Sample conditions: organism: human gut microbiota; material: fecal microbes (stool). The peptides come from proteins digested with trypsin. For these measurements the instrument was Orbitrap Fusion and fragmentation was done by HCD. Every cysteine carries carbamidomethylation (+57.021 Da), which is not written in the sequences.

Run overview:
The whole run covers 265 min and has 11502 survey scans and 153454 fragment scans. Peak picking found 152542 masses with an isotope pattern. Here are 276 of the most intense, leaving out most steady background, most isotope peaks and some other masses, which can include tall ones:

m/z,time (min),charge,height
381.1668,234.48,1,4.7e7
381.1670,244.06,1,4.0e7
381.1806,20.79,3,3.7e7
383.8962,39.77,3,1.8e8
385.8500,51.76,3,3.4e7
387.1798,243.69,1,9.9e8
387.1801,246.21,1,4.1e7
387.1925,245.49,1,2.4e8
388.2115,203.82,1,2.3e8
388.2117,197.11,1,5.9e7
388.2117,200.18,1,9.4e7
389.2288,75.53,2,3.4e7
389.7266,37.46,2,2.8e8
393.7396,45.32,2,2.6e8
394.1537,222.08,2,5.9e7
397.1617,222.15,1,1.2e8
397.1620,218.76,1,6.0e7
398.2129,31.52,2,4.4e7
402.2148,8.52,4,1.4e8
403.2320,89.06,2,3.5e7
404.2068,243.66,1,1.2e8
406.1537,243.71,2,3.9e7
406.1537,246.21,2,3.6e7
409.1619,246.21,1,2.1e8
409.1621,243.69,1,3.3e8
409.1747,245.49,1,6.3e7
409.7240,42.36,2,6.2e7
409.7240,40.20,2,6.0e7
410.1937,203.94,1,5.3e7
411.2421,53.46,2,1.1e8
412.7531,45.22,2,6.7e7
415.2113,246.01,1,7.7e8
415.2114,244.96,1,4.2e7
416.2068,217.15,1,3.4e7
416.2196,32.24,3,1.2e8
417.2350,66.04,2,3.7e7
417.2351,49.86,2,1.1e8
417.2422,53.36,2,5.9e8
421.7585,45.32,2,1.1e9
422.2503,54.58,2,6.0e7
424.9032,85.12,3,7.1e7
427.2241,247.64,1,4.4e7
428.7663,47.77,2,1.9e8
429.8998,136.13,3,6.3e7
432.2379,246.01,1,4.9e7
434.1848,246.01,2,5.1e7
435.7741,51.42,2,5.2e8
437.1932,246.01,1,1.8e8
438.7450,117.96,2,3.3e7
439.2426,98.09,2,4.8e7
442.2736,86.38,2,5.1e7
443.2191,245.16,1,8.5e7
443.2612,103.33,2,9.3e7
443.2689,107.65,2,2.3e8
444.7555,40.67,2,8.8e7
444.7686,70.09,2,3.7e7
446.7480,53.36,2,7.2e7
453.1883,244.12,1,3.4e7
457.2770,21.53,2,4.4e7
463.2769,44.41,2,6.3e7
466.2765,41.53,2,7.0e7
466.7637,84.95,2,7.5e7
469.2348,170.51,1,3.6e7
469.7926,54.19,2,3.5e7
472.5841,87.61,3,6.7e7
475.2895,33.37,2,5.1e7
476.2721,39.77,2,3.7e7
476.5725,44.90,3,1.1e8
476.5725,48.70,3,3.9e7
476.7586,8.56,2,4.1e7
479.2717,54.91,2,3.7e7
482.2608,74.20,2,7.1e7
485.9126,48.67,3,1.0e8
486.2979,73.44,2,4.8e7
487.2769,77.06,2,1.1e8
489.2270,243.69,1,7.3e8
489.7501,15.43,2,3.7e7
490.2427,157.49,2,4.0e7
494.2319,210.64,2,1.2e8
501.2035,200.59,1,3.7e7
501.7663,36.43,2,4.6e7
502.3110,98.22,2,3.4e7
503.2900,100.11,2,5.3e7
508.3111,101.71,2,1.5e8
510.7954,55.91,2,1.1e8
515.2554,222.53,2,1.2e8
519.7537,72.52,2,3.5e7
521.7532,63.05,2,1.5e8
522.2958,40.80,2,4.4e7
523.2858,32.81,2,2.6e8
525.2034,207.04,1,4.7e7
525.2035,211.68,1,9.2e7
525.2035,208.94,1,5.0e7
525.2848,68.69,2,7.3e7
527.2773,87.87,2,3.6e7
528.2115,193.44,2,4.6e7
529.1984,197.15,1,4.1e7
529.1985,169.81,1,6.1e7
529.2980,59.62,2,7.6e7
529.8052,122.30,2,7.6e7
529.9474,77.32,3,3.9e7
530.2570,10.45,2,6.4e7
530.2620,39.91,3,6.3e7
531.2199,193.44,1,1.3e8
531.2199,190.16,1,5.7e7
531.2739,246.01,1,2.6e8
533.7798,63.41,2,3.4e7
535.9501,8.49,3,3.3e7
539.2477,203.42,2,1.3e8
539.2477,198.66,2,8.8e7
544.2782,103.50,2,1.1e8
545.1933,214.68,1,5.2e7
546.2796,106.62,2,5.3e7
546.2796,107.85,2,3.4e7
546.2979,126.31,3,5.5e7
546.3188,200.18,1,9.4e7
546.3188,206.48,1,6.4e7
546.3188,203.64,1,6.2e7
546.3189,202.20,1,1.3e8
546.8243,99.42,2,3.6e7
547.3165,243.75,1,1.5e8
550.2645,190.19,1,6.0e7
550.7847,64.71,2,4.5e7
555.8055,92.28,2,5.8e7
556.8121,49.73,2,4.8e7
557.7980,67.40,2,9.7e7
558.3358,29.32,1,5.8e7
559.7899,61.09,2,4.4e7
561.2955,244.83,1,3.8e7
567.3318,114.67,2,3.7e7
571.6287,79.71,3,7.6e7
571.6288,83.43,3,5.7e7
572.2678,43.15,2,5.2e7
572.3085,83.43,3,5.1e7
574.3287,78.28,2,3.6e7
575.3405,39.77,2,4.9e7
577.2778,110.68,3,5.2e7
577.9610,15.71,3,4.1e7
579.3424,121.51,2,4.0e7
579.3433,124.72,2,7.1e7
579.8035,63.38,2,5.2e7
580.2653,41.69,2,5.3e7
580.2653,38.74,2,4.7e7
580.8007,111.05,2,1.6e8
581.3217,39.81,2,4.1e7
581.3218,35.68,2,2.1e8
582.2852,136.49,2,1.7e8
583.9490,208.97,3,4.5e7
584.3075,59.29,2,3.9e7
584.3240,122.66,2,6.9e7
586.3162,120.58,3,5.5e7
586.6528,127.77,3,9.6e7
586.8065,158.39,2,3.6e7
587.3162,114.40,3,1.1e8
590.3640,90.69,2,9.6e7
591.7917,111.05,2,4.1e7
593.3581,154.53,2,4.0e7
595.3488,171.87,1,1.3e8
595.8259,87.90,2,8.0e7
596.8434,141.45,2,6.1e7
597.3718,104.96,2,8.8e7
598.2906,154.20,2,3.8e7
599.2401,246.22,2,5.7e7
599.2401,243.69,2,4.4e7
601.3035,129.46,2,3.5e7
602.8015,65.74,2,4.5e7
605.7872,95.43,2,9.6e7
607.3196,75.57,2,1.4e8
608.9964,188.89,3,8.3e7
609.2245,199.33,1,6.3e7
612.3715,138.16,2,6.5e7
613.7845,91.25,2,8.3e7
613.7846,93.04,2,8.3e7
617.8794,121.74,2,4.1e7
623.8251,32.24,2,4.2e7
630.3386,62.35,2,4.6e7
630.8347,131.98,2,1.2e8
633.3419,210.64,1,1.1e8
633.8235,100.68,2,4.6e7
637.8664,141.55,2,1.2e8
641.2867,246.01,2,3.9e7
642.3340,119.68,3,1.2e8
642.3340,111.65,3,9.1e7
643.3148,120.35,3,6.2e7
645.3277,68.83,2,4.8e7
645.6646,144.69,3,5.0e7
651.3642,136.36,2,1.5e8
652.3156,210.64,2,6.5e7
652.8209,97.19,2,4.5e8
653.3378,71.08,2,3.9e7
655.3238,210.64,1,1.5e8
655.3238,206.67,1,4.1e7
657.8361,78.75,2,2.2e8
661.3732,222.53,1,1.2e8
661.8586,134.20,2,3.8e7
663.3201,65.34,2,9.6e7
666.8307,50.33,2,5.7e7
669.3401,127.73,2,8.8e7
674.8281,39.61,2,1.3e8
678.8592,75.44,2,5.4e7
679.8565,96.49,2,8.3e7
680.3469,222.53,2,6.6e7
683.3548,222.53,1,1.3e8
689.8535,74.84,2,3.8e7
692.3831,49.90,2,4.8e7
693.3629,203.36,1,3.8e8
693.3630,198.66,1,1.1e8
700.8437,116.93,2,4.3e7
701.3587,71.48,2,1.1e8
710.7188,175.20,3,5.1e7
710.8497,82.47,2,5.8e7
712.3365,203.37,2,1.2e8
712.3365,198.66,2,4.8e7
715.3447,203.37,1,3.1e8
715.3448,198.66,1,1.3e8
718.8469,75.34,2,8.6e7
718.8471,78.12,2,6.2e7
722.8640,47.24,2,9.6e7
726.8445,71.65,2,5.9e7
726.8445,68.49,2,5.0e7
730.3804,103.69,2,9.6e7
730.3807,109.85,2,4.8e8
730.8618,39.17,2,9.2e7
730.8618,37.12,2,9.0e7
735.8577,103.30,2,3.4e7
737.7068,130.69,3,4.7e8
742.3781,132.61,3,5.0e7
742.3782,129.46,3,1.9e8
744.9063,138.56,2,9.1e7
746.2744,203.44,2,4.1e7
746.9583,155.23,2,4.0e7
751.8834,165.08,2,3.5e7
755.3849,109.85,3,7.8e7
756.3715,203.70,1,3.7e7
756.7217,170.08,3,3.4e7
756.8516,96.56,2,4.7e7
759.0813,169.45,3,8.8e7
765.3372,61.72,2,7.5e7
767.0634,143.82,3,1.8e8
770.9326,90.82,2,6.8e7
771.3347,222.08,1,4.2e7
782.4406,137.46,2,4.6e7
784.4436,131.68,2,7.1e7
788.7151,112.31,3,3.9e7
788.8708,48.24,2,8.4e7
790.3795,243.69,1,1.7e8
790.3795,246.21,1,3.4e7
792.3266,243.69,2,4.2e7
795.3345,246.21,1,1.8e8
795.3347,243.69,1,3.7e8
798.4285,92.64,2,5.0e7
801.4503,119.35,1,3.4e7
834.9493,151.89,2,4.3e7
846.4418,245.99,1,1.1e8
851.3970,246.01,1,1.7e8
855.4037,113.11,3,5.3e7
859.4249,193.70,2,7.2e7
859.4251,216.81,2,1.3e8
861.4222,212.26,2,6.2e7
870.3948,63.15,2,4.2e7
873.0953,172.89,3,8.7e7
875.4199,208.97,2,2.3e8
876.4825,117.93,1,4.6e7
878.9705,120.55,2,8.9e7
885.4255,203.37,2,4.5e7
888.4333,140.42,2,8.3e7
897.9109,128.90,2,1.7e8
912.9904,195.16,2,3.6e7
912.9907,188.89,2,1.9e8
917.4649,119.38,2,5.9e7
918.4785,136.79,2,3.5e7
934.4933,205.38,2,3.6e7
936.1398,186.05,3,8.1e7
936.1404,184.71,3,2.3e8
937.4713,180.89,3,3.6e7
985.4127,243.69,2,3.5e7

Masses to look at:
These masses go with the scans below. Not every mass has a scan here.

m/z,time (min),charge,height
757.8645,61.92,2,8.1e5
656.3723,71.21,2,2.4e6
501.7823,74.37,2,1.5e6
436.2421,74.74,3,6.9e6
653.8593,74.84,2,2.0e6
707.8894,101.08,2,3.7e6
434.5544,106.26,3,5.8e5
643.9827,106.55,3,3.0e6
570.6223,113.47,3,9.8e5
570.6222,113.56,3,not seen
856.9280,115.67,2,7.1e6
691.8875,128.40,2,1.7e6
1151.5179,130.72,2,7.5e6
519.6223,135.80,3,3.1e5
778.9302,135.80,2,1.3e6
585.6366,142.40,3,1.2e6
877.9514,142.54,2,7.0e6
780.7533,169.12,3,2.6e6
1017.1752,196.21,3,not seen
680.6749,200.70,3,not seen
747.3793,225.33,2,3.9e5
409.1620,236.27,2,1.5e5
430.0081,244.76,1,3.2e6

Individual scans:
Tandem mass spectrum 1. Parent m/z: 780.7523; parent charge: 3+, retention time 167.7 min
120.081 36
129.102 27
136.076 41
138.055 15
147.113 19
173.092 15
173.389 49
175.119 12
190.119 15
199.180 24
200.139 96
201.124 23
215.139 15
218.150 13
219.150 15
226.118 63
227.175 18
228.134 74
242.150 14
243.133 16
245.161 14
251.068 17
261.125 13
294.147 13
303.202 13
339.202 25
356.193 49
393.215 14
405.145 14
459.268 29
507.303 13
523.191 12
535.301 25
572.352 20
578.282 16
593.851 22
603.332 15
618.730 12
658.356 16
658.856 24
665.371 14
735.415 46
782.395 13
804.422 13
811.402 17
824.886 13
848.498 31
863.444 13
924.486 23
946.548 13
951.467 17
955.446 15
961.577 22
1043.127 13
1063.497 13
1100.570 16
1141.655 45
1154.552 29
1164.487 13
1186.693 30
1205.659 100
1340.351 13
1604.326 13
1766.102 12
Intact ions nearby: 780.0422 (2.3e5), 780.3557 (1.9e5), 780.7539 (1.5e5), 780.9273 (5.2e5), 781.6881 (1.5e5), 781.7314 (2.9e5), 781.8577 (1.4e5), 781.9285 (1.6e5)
Fragment annotation: none
Top hit: unidentified

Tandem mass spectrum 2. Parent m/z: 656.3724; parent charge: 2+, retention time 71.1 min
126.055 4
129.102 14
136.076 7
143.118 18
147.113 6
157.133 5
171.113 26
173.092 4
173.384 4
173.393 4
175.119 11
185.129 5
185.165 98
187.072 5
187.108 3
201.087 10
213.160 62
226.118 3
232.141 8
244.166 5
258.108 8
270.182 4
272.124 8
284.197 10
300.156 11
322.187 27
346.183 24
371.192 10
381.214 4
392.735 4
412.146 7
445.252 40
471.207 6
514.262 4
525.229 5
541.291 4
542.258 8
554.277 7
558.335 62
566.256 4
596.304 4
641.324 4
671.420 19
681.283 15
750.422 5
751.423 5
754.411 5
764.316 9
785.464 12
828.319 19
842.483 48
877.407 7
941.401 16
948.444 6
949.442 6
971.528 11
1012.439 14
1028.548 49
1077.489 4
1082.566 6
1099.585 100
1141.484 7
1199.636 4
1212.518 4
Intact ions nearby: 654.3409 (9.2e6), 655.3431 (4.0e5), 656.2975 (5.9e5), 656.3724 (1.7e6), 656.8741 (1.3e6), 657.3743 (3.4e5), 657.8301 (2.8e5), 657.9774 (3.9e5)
Fragment annotation: 175.119 y1+, 232.141 y2+, 346.183 y3+, 445.252 y4+, 558.335 y5+, 671.420 y6+, 785.464 y7+, 842.483 y8+, 971.528 y9+, 1028.548 y10+, 1099.585 y11+, 213.160 b2+, 284.197 b3+, 641.324 b7+, 754.411 b8+, 1082.566 y11-NH3+, 541.291 y11-H2O++, 185.165 a2+, 143.118 internal-VA-CO, 171.113 internal-VA, 187.072 internal-GE, 258.108 internal-AGE
Top hit: LVAGEGNILVNGR, 99%

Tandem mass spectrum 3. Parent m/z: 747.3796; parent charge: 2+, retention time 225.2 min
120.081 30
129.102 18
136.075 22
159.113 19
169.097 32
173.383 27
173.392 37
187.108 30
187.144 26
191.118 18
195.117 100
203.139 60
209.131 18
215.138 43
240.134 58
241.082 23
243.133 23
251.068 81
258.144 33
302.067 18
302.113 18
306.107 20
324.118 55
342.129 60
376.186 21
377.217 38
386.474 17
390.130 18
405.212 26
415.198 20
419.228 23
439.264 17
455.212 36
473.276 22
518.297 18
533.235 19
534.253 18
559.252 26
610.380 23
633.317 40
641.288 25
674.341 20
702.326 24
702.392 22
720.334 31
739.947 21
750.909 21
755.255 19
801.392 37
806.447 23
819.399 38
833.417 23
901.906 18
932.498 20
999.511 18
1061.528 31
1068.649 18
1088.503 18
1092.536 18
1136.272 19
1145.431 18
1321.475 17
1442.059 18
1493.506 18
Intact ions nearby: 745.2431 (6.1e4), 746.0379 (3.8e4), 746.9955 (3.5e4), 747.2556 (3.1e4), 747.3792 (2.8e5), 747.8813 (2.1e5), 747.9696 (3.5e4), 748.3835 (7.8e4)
Fragment annotation: 203.139 y2+, 187.108 b2+, 258.144 b3+, 405.212 b4+, 518.297 b5+, 633.317 b6+, 819.399 b7+, 932.498 b8+, 1061.528 b9+, 169.097 b2-H2O+, 240.134 b3-H2O+, 801.392 b7-H2O+, 159.113 a2+, 377.217 a4+, 376.186 internal-FID, 415.198 internal-IDW, 419.228 internal-SAFI, 120.081 imm F
Top hit: VSAFIDWIEETIA, 99%

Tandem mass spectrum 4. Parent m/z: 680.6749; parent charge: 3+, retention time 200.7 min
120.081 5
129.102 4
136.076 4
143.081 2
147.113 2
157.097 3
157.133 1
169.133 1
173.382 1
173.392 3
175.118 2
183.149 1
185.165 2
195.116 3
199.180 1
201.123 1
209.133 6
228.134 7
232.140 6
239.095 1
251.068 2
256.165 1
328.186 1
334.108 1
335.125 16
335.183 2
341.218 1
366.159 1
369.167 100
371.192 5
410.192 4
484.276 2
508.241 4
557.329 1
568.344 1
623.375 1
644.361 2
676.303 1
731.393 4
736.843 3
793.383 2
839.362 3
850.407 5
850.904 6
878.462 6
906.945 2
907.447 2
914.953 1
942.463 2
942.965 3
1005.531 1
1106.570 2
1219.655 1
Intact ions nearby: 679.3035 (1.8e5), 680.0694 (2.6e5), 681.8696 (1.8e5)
Fragment annotation: none
Top hit: none found

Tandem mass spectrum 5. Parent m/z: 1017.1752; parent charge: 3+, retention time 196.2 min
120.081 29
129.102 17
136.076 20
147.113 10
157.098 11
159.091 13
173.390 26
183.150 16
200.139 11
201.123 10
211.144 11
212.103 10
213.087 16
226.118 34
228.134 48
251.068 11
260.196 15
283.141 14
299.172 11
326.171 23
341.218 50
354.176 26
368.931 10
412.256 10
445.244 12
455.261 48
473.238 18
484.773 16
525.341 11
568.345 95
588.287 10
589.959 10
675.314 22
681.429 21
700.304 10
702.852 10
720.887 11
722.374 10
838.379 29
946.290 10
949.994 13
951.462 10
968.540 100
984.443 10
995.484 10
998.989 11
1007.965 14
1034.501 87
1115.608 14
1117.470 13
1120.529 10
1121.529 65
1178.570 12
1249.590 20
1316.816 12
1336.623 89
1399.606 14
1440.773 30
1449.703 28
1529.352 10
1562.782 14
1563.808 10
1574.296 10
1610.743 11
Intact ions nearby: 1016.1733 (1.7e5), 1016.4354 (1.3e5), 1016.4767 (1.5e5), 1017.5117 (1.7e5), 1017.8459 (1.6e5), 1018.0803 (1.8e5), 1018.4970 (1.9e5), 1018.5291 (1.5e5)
Fragment annotation: 147.113 y1+, 260.196 y2+, 968.540 y9+, 484.773 y9++, 1115.608 y10+, 1440.773 y13+, 720.887 y13++, 1117.470 b12+, 1399.606 b15+, 129.102 y1-H2O+, 120.081 imm F
Top hit: TSSGGSFVASDVPNAPIPDLFPPGQITDLK, carrying a sodium ion in place of a proton (+21.982 Da) at an undetermined site, 40%

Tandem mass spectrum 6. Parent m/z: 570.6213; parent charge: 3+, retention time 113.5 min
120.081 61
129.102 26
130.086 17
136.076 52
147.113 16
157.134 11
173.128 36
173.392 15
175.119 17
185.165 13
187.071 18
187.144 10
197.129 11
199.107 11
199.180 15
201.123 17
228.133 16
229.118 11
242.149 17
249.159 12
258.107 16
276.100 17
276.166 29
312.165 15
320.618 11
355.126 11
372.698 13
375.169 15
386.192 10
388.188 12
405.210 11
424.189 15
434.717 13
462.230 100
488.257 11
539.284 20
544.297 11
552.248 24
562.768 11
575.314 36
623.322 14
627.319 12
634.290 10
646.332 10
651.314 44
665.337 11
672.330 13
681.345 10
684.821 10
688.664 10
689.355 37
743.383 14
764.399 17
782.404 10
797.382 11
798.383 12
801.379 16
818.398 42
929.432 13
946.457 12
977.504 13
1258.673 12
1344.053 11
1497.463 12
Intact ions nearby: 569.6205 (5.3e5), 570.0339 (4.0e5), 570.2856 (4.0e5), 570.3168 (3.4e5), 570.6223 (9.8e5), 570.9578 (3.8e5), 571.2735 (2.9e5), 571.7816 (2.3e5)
Fragment annotation: 175.119 y1+, 276.166 y2+, 405.210 y3+, 462.230 y4+, 575.314 y5+, 689.355 y6+, 818.398 y7+, 946.457 y8+, 424.189 b3+, 552.248 b4+, 651.314 b5+, 764.399 b6+, 672.330 y6-NH3+, 801.379 y7-NH3+, 929.432 y8-NH3+, 634.290 b5-NH3+, 249.159 a2+, 623.322 a5+, 187.071 internal-GE, 228.133 internal-QV, 242.149 internal-LQ, 258.107 internal-QE, 276.100 internal-M[Oxidation]Q, 375.169 internal-M[Oxidation]QV, 488.257 internal-LM[Oxidation]QV, 136.076 imm Y
Top hit: YLM[Oxidation]QVLQENLGETR, 99%

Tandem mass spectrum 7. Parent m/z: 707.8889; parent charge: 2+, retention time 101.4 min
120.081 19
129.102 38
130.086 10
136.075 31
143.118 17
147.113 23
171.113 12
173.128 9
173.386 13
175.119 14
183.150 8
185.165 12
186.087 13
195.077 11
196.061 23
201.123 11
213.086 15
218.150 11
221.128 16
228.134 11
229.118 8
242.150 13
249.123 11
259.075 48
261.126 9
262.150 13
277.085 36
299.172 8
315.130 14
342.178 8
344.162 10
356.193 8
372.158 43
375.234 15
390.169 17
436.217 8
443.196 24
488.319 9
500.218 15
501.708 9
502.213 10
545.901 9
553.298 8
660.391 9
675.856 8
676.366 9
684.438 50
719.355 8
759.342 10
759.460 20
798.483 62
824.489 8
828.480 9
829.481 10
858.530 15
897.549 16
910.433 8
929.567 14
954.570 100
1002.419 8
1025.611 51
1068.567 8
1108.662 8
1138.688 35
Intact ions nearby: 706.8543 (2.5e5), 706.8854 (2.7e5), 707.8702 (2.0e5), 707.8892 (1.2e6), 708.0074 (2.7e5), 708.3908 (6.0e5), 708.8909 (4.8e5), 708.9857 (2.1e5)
Fragment annotation: 175.119 y1+, 262.150 y2+, 375.234 y3+, 488.319 y4+, 684.438 y6+, 798.483 y7+, 897.549 y8+, 954.570 y9+, 1025.611 y10+, 1138.688 y11+, 277.085 b2+, 390.169 b3+, 213.086 b2-CH4SO+, 259.075 b2-H2O+, 372.158 b3-H2O+, 443.196 b4-H2O+, 500.218 b5-H2O+, 553.298 b6-CH4SO+, 910.433 b9-NH3+, 173.128 internal-IS-CO, 201.123 internal-IS, 228.134 internal-AGV, 242.150 internal-LAG, 261.126 internal-M[Oxidation]L, 342.178 internal-AGVN
Top hit: EM[Oxidation]LAGVNPVIISR, 99%

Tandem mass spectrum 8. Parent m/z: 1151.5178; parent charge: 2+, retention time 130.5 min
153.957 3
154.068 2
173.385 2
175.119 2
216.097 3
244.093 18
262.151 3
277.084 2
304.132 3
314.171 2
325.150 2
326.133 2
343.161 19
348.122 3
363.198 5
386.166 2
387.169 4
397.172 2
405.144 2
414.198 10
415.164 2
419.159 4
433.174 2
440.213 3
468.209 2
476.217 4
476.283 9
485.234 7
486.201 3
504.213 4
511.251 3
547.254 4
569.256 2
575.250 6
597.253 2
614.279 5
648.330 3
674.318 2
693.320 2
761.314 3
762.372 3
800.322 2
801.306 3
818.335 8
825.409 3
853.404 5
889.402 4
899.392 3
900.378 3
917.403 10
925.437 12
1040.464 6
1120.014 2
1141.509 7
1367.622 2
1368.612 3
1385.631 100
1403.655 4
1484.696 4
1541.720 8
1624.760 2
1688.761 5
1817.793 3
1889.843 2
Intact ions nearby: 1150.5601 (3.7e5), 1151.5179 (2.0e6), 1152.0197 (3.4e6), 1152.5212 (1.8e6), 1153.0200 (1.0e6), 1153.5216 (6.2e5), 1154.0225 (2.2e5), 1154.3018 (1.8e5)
Fragment annotation: 1889.843 y16+, 575.250 b5+, 674.318 b6+, 547.254 a5+
Top hit: AENPYVDFTYMLGSVGCYSK selected as M+1, 55%

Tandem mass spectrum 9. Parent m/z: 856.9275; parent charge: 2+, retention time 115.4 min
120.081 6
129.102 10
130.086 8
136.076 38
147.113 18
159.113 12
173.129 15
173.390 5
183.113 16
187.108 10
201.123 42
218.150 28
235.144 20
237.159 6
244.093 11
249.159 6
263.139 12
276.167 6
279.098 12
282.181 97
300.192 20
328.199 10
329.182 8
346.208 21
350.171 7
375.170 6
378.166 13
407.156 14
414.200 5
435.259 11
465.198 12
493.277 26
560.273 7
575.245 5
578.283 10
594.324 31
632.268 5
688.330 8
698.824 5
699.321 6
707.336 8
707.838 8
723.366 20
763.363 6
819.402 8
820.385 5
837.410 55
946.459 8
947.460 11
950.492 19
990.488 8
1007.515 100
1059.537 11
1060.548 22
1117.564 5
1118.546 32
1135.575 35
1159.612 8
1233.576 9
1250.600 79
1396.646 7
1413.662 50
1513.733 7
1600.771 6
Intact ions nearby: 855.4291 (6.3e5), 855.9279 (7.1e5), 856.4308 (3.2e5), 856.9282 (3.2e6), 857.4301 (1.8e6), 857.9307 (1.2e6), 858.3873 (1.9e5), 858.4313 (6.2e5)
Fragment annotation: 147.113 y1+, 707.336 y6+, 201.123 b2+, 300.192 b3+, 129.102 y1-H2O+, 130.086 y1-NH3+, 183.113 b2-H2O+, 282.181 b3-H2O+, 173.129 a2+, 120.081 imm F, 136.076 imm Y
Top hit: VTVYLGANMGDNPSFK, 40%; else YLM[Oxidation]Q[Deamidated]VLQENLGETR selected as M+2, 15%

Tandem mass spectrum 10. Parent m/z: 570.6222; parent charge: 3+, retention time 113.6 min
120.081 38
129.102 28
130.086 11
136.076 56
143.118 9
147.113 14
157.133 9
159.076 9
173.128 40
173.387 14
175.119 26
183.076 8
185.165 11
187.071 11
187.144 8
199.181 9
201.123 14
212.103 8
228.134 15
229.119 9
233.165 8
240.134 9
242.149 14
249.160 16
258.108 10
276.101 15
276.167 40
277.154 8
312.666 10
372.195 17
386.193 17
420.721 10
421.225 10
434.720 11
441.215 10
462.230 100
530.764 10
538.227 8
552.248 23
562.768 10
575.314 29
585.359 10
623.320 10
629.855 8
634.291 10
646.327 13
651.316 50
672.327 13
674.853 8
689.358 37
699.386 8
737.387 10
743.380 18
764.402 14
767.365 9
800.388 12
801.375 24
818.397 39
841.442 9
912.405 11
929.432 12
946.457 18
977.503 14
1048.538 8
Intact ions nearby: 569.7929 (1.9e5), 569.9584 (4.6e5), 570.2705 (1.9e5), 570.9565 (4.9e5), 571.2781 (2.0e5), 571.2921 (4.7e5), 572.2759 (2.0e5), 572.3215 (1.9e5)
The same precursor as scan 6 and at about the same time. Shared peaks include that scan's b6+, y1+, y2+, y4+, y5+, y6+, y7+ and y8+.
Fragment annotation: 175.119 y1+, 276.167 y2+, 462.230 y4+, 575.314 y5+, 689.358 y6+, 818.397 y7+, 946.457 y8+, 277.154 b2+, 552.248 b4+, 651.316 b5+, 764.402 b6+, 672.327 y6-NH3+, 800.388 y7-H2O+, 801.375 y7-NH3+, 929.432 y8-NH3+, 634.291 b5-NH3+, 249.160 a2+, 623.320 a5+, 159.076 internal-GE-CO, 187.071 internal-GE, 228.134 internal-QV, 242.149 internal-LQ, 258.108 internal-QE, 276.101 internal-M[Oxidation]Q, 136.076 imm Y
Top hit: YLM[Oxidation]QVLQENLGETR, 99%

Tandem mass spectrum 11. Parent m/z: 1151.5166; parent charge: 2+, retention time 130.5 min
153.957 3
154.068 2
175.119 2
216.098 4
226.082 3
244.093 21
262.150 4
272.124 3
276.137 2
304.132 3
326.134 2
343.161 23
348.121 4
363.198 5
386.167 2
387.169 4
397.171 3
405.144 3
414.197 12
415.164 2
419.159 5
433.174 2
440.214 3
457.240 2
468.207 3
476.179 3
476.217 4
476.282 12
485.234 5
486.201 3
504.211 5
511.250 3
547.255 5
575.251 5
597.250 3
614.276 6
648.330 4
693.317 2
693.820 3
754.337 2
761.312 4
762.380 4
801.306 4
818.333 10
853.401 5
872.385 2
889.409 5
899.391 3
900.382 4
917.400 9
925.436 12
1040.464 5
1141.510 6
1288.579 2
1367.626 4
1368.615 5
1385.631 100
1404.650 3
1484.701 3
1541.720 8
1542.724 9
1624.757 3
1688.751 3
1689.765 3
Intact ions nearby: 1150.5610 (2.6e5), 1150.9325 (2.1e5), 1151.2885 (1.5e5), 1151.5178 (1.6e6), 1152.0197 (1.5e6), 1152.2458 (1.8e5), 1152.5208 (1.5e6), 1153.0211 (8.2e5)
Fragment annotation: 575.251 b5+, 547.255 a5+
Top hit: AENPYVDFTYMLGSVGCYSK selected as M+1, 50%

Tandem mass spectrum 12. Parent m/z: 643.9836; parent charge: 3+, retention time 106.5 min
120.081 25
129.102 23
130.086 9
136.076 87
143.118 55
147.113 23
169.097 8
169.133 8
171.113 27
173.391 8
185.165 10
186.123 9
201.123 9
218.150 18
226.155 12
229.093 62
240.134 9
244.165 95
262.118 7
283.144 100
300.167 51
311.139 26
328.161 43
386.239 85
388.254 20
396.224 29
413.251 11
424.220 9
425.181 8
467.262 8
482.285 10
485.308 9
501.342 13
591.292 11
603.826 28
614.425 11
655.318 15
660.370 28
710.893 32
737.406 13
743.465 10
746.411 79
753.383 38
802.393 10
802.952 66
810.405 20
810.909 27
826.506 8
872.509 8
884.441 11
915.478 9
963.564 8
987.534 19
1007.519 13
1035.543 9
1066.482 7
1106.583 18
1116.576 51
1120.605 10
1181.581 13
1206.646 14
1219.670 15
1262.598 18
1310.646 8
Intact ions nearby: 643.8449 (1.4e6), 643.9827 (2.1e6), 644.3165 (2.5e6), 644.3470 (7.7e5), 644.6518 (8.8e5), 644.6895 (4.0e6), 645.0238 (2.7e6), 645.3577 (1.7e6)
Fragment annotation: 147.113 y1+, 244.165 y2+, 915.478 y9+, 1181.581 y11+, 591.292 y11++, 655.318 y13++, 753.383 y15++, 810.405 y16++, 311.139 b2+, 425.181 b3+, 129.102 y1-H2O+, 130.086 y1-NH3+, 226.155 y2-H2O+, 283.144 a2+, 120.081 imm F, 136.076 imm Y, 810.909 y16++ isotope
Top hit: YFNPVGAHESGLLGEDPK, 90%

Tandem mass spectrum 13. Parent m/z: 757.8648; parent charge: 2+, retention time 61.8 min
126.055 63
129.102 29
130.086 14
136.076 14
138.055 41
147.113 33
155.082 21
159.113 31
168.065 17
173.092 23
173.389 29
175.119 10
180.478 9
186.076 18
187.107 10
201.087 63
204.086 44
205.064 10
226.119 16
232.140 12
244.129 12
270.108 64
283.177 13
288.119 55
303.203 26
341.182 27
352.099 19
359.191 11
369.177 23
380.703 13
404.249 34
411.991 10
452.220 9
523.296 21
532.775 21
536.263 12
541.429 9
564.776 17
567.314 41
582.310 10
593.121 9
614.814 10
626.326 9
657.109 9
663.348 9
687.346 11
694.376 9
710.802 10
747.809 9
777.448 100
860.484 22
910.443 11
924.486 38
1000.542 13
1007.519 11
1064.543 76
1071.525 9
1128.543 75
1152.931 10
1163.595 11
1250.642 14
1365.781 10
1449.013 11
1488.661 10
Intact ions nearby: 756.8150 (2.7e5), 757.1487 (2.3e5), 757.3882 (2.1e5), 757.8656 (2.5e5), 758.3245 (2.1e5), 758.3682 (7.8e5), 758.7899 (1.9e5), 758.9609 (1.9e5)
Fragment annotation: 147.113 y1+, 303.203 y3+, 404.249 y4+, 567.314 y5+, 777.448 y7+, 924.486 y8+, 1071.525 y9+, 536.263 y9++, 1128.543 y10+, 564.776 y10++, 201.087 b2+, 288.119 b3+, 129.102 y1-H2O+, 130.086 y1-NH3+, 860.484 y8-CH4SO+, 1007.519 y9-CH4SO+, 1064.543 y10-CH4SO+, 532.775 y10-CH4SO++, 1250.642 y12-CH4SO+, 270.108 b3-H2O+, 369.177 b4-H2O+, 173.092 a2+, 159.113 internal-SV-CO, 187.107 internal-SV, 205.064 internal-GM[Oxidation], 226.119 internal-SVG-H2O, 244.129 internal-SVG, 352.099 internal-GM[Oxidation]M[Oxidation], 136.076 imm Y
Top hit: AESVGM[Oxidation]M[Oxidation]PIYTGVK, 99%

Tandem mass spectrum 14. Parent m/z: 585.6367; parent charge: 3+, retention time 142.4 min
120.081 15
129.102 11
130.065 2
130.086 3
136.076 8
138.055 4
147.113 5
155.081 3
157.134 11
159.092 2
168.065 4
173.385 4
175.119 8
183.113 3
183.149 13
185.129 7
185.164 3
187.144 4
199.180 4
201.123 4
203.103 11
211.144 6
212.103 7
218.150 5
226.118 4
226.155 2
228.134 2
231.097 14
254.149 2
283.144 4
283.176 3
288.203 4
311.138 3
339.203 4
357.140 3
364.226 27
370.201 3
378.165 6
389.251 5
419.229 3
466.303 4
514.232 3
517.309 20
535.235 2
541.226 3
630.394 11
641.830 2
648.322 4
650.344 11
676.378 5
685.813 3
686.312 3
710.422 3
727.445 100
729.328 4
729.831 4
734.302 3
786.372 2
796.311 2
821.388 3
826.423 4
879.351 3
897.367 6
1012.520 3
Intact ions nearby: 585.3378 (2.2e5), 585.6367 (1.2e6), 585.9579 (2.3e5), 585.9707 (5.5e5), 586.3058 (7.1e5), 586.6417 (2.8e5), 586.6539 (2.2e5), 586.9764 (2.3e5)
Fragment annotation: 175.119 y1+, 288.203 y2+, 389.251 y3+, 517.309 y4+, 630.394 y5+, 727.445 y6+, 364.226 y6++, 231.097 b2+, 378.165 b3+, 541.226 b4+, 710.422 y6-NH3+, 796.311 b7-H2O+, 897.367 b8-H2O+, 203.103 a2+, 183.149 internal-IP-CO, 211.144 internal-IP, 283.144 internal-FY-CO, 311.138 internal-FY, 339.203 internal-PLQ, 120.081 imm F, 136.076 imm Y
Top hit: TEFYSEGTIPLQTLR, 99%

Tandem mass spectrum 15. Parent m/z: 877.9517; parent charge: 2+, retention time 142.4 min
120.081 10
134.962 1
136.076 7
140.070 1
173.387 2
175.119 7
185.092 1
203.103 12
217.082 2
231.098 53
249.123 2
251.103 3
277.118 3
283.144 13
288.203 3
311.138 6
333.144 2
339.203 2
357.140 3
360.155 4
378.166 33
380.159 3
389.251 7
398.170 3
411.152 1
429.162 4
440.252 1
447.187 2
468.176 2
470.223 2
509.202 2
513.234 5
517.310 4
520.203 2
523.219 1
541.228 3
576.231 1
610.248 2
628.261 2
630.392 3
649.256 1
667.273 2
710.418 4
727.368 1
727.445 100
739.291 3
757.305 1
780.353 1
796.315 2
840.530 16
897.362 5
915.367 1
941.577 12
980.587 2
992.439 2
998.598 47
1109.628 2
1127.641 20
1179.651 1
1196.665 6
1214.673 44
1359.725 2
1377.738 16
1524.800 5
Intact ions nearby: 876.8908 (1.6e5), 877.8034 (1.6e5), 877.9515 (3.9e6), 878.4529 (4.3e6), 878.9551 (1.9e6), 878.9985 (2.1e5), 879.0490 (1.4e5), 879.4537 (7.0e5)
Same neutral mass as scan 14, in a different charge state and at about the same time. Recurring here: scan 14's b3+, b4+, y1+, y2+, y3+, y4+, y5+ and y6+.
Fragment annotation: 175.119 y1+, 288.203 y2+, 389.251 y3+, 517.310 y4+, 630.392 y5+, 727.445 y6+, 840.530 y7+, 941.577 y8+, 998.598 y9+, 1127.641 y10+, 1214.673 y11+, 1377.738 y12+, 1524.800 y13+, 231.098 b2+, 378.166 b3+, 541.228 b4+, 628.261 b5+, 757.305 b6+, 915.367 b8+, 710.418 y6-NH3+, 980.587 y9-H2O+, 1109.628 y10-H2O+, 1196.665 y11-H2O+, 1359.725 y12-H2O+, 360.155 b3-H2O+, 523.219 b4-H2O+, 610.248 b5-H2O+, 739.291 b6-H2O+, 796.315 b7-H2O+, 897.362 b8-H2O+, 203.103 a2+, 513.234 a4+, 217.082 internal-SE, 249.123 internal-EF-CO, 251.103 internal-YS, 277.118 internal-EF, 283.144 internal-FY-CO, 311.138 internal-FY, 339.203 internal-PLQ, 380.159 internal-FYS-H2O, 398.170 internal-FYS, 440.252 internal-PLQT, 120.081 imm F, 136.076 imm Y
Top hit: TEFYSEGTIPLQTLR, 99%

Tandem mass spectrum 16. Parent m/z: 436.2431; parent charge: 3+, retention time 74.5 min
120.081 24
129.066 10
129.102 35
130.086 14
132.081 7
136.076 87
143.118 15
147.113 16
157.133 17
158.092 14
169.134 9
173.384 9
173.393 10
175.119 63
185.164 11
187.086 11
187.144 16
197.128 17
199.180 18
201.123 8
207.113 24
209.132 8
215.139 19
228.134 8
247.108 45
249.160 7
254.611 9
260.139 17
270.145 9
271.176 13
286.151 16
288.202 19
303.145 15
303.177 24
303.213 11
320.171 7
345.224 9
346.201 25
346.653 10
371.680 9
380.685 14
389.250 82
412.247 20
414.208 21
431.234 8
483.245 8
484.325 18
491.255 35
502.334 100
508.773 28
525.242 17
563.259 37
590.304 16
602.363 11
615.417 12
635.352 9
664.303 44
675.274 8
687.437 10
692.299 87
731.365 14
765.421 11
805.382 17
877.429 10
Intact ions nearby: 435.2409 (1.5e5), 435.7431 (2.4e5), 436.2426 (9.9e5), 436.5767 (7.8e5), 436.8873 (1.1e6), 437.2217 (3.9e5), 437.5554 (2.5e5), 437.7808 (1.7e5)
Fragment annotation: 175.119 y1+, 288.202 y2+, 389.250 y3+, 502.334 y4+, 615.417 y5+, 320.171 b2+, 563.259 b4+, 692.299 b5+, 346.653 b5++, 805.382 b6+, 158.092 y1-NH3+, 271.176 y2-NH3+, 484.325 y4-H2O+, 303.145 b2-NH3+, 675.274 b5-NH3+, 664.303 a5+, 187.144 internal-LT-CO, 197.128 internal-LT-H2O, 215.139 internal-LT, 286.151 internal-RE, 136.076 imm Y
Top hit: YRENELLTLR, 99%

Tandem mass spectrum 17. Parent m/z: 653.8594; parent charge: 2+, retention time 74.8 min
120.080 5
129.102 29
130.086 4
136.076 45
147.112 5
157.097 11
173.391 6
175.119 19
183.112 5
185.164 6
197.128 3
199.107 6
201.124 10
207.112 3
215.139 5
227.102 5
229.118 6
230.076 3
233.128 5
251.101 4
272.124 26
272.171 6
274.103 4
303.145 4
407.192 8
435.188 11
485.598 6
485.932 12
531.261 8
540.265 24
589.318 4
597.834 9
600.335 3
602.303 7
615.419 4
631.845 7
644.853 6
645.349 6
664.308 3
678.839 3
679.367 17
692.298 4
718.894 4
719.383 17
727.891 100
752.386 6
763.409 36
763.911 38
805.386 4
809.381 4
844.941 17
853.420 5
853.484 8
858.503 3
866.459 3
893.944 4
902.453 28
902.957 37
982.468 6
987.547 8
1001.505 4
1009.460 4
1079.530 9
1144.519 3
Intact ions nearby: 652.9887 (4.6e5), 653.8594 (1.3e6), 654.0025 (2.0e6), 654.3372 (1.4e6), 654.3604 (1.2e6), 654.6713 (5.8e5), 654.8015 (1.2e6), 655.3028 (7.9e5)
The same neutral mass as scan 16, at another charge and at about the same time. Shared peaks include scan 16's b5+, b6+, y1+ and y5+.
Fragment annotation: 175.119 y1+, 615.419 y5+, 858.503 y7+, 987.547 y8+, 692.298 b5+, 805.386 b6+, 303.145 b2-NH3+, 1001.505 b8-H2O+, 664.308 a5+, 644.853 p-H2O++, 645.349 p-NH3++, 136.076 imm Y
Top hit: YRENELLTLR, 90%

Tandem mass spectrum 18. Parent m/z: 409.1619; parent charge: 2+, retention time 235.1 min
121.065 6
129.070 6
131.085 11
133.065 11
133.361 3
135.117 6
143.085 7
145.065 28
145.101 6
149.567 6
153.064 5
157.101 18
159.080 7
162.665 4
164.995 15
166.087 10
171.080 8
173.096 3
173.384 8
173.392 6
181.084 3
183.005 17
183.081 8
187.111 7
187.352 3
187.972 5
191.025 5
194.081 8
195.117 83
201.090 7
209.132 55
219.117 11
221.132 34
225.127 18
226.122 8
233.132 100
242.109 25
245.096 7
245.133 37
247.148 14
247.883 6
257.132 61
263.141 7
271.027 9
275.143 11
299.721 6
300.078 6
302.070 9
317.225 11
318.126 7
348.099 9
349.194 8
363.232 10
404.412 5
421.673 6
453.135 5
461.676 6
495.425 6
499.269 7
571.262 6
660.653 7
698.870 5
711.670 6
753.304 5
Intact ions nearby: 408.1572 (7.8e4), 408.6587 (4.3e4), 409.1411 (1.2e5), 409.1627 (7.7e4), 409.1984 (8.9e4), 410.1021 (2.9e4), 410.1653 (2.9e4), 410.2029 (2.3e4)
Fragment annotation: none
Top hit: unknown

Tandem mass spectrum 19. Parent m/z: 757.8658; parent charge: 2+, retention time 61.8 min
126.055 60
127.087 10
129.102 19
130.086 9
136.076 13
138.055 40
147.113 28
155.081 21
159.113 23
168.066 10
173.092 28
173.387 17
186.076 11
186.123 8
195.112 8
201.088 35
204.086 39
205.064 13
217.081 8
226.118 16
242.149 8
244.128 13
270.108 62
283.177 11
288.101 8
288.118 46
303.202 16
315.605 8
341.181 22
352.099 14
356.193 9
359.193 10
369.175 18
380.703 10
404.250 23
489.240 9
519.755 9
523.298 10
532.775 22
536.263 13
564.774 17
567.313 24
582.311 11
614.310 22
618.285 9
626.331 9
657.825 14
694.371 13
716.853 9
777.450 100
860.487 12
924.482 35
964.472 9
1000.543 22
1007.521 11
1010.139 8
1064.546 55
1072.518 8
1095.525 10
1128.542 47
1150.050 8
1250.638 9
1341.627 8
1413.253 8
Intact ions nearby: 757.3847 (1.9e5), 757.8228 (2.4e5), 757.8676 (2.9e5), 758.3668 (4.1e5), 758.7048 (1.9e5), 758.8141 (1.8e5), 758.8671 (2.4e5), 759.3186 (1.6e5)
Same precursor as scan 13 and at about the same time. Recurring here: scan 13's y3+, y4+, y5+, y7+, y8+, y9++, y10+ and y10++.
Fragment annotation: 147.113 y1+, 303.202 y3+, 404.250 y4+, 567.313 y5+, 777.450 y7+, 924.482 y8+, 536.263 y9++, 1128.542 y10+, 564.774 y10++, 614.310 y11++, 657.825 y12++, 201.088 b2+, 288.118 b3+, 129.102 y1-H2O+, 130.086 y1-NH3+, 860.487 y8-CH4SO+, 1007.521 y9-CH4SO+, 1064.546 y10-CH4SO+, 532.775 y10-CH4SO++, 582.311 y11-CH4SO++, 1250.638 y12-CH4SO+, 270.108 b3-H2O+, 369.175 b4-H2O+, 173.092 a2+, 205.064 internal-GM[Oxidation], 217.081 internal-ES, 226.118 internal-SVG-H2O, 244.128 internal-SVG, 352.099 internal-GM[Oxidation]M[Oxidation], 136.076 imm Y
Top hit: AESVGM[Oxidation]M[Oxidation]PIYTGVK, 99%

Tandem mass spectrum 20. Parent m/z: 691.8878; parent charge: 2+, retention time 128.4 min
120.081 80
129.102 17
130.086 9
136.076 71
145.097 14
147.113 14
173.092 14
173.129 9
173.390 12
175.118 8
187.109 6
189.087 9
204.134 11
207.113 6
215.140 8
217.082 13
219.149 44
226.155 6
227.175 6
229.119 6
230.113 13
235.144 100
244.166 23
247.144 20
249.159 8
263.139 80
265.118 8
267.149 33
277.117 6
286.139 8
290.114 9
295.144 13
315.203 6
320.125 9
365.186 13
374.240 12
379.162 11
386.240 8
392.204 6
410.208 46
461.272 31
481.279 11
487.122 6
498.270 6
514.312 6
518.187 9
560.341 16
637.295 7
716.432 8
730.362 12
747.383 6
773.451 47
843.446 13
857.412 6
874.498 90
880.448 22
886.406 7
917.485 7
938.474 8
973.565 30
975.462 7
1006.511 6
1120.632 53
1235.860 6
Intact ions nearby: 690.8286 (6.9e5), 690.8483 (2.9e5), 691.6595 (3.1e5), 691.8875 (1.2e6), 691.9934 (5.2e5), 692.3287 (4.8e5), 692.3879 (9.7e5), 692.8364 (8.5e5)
Fragment annotation: 147.113 y1+, 204.134 y2+, 374.240 y4+, 461.272 y5+, 560.341 y6+, 716.432 y8+, 773.451 y9+, 874.498 y10+, 973.565 y11+, 1120.632 y12+, 263.139 b2+, 410.208 b3+, 129.102 y1-H2O+, 130.086 y1-NH3+, 187.109 y2-NH3+, 235.144 a2+, 219.149 internal-VF-CO, 247.144 internal-VF, 120.081 imm F, 136.076 imm Y
Top hit: YVFVTGGVVSGLGK, 99%

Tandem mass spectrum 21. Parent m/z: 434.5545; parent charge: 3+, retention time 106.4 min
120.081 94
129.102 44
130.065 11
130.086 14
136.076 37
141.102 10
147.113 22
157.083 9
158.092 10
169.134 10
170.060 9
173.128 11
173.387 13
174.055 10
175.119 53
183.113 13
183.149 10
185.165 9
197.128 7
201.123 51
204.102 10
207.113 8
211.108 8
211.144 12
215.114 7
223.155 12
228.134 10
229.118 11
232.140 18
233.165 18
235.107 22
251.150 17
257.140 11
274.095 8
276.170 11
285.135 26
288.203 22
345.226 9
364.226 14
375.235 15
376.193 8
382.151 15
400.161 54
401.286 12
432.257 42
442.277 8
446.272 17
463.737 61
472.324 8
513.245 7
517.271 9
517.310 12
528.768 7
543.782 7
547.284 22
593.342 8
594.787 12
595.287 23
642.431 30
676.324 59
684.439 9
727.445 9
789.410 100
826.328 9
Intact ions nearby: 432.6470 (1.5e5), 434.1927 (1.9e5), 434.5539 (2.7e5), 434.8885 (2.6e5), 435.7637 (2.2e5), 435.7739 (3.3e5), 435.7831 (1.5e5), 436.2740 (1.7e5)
Fragment annotation: 175.119 y1+, 232.140 y2+, 345.226 y3+, 432.257 y4+, 547.284 y5+, 676.324 y6+, 789.410 y7+, 463.737 y8++, 594.787 y10++, 229.118 b2+, 513.245 b4+, 158.092 y1-NH3+, 215.114 y2-NH3+, 211.108 b2-H2O+, 201.123 a2+, 223.155 internal-HL-CO, 251.150 internal-HL, 257.140 internal-FH-CO, 285.135 internal-FH, 400.161 internal-DFH, 120.081 imm F
Top hit: IDFHLEDSIGR, 99%

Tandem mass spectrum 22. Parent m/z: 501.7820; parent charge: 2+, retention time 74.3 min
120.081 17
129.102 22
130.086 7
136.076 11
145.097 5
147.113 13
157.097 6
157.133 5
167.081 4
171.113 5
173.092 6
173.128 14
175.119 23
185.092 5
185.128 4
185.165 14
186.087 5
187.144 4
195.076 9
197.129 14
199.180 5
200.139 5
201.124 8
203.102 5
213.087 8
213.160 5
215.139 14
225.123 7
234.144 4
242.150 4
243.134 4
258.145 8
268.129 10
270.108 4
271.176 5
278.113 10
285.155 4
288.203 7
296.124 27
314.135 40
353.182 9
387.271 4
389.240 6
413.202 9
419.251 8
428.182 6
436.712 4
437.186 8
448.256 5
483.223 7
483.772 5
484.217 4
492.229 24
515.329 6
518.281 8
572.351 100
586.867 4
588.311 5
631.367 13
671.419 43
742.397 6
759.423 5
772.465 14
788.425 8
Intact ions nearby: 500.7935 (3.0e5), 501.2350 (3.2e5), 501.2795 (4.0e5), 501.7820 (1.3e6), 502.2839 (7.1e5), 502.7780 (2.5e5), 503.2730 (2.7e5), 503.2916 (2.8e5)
Fragment annotation: 175.119 y1+, 288.203 y2+, 387.271 y3+, 515.329 y4+, 572.351 y5+, 671.419 y6+, 772.465 y7+, 271.176 y2-NH3+, 213.087 b2-H2O+, 314.135 b3-H2O+, 413.202 b4-H2O+, 203.102 a2+, 258.145 internal-TVG, 285.155 internal-VGQ
Top hit: [Acetyl]-STTVGQVIR, 99%

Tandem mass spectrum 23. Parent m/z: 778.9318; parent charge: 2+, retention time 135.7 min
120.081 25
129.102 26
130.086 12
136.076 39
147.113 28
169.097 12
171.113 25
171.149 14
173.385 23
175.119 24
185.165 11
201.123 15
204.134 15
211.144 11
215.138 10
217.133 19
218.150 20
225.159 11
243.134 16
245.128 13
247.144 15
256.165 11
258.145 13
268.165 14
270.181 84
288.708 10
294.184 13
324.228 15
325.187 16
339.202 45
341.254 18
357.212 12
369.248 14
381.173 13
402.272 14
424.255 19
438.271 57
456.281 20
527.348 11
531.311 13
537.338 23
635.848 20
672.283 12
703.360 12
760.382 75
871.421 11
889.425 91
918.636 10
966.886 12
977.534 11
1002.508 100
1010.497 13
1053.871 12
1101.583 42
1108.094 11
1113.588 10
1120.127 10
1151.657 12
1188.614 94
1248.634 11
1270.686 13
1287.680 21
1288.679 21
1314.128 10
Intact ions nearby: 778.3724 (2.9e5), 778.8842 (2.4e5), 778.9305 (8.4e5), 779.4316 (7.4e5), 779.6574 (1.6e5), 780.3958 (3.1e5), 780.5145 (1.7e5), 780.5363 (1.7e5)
Fragment annotation: 147.113 y1+, 218.150 y2+, 402.272 y4+, 531.311 y5+, 703.360 y7+, 760.382 y8+, 889.425 y9+, 1002.508 y10+, 1101.583 y11+, 1188.614 y12+, 1287.680 y13+, 171.113 b2+, 270.181 b3+, 369.248 b4+, 456.281 b5+, 129.102 y1-H2O+, 130.086 y1-NH3+, 201.123 y2-NH3+, 871.421 y9-H2O+, 438.271 b5-H2O+, 537.338 b6-H2O+, 341.254 a4+, 215.138 internal-IE-CO, 243.134 internal-IE, 256.165 internal-GVV, 1288.679 y13+ isotope
Top hit: IGVVSVIEGGDEAIAK, 99%

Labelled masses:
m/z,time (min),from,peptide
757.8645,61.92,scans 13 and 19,AESVGM[Oxidation]M[Oxidation]PIYTGVK
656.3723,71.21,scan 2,LVAGEGNILVNGR
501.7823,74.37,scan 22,[Acetyl]-STTVGQVIR
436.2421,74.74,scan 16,YRENELLTLR
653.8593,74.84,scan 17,YRENELLTLR
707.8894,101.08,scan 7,EM[Oxidation]LAGVNPVIISR
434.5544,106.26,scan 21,IDFHLEDSIGR
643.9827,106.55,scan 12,YFNPVGAHESGLLGEDPK
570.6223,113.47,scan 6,YLM[Oxidation]QVLQENLGETR
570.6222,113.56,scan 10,YLM[Oxidation]QVLQENLGETR
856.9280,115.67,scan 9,VTVYLGANMGDNPSFK (only a guess)
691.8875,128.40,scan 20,YVFVTGGVVSGLGK
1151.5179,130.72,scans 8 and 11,AENPYVDFTYMLGSVGCYSK selected as M+1 (uncertain)
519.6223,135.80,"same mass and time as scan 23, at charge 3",IGVVSVIEGGDEAIAK
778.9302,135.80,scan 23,IGVVSVIEGGDEAIAK
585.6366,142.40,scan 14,TEFYSEGTIPLQTLR
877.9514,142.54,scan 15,TEFYSEGTIPLQTLR
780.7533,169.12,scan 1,unknown
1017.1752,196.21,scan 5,TSSGGSFVASDVPNAPIPDLFPPGQITDLK + a sodium ion in place of a proton (+21.982 Da) (site open) (only a guess)
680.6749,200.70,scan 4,unknown
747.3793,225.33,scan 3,VSAFIDWIEETIA
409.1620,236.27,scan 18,unknown
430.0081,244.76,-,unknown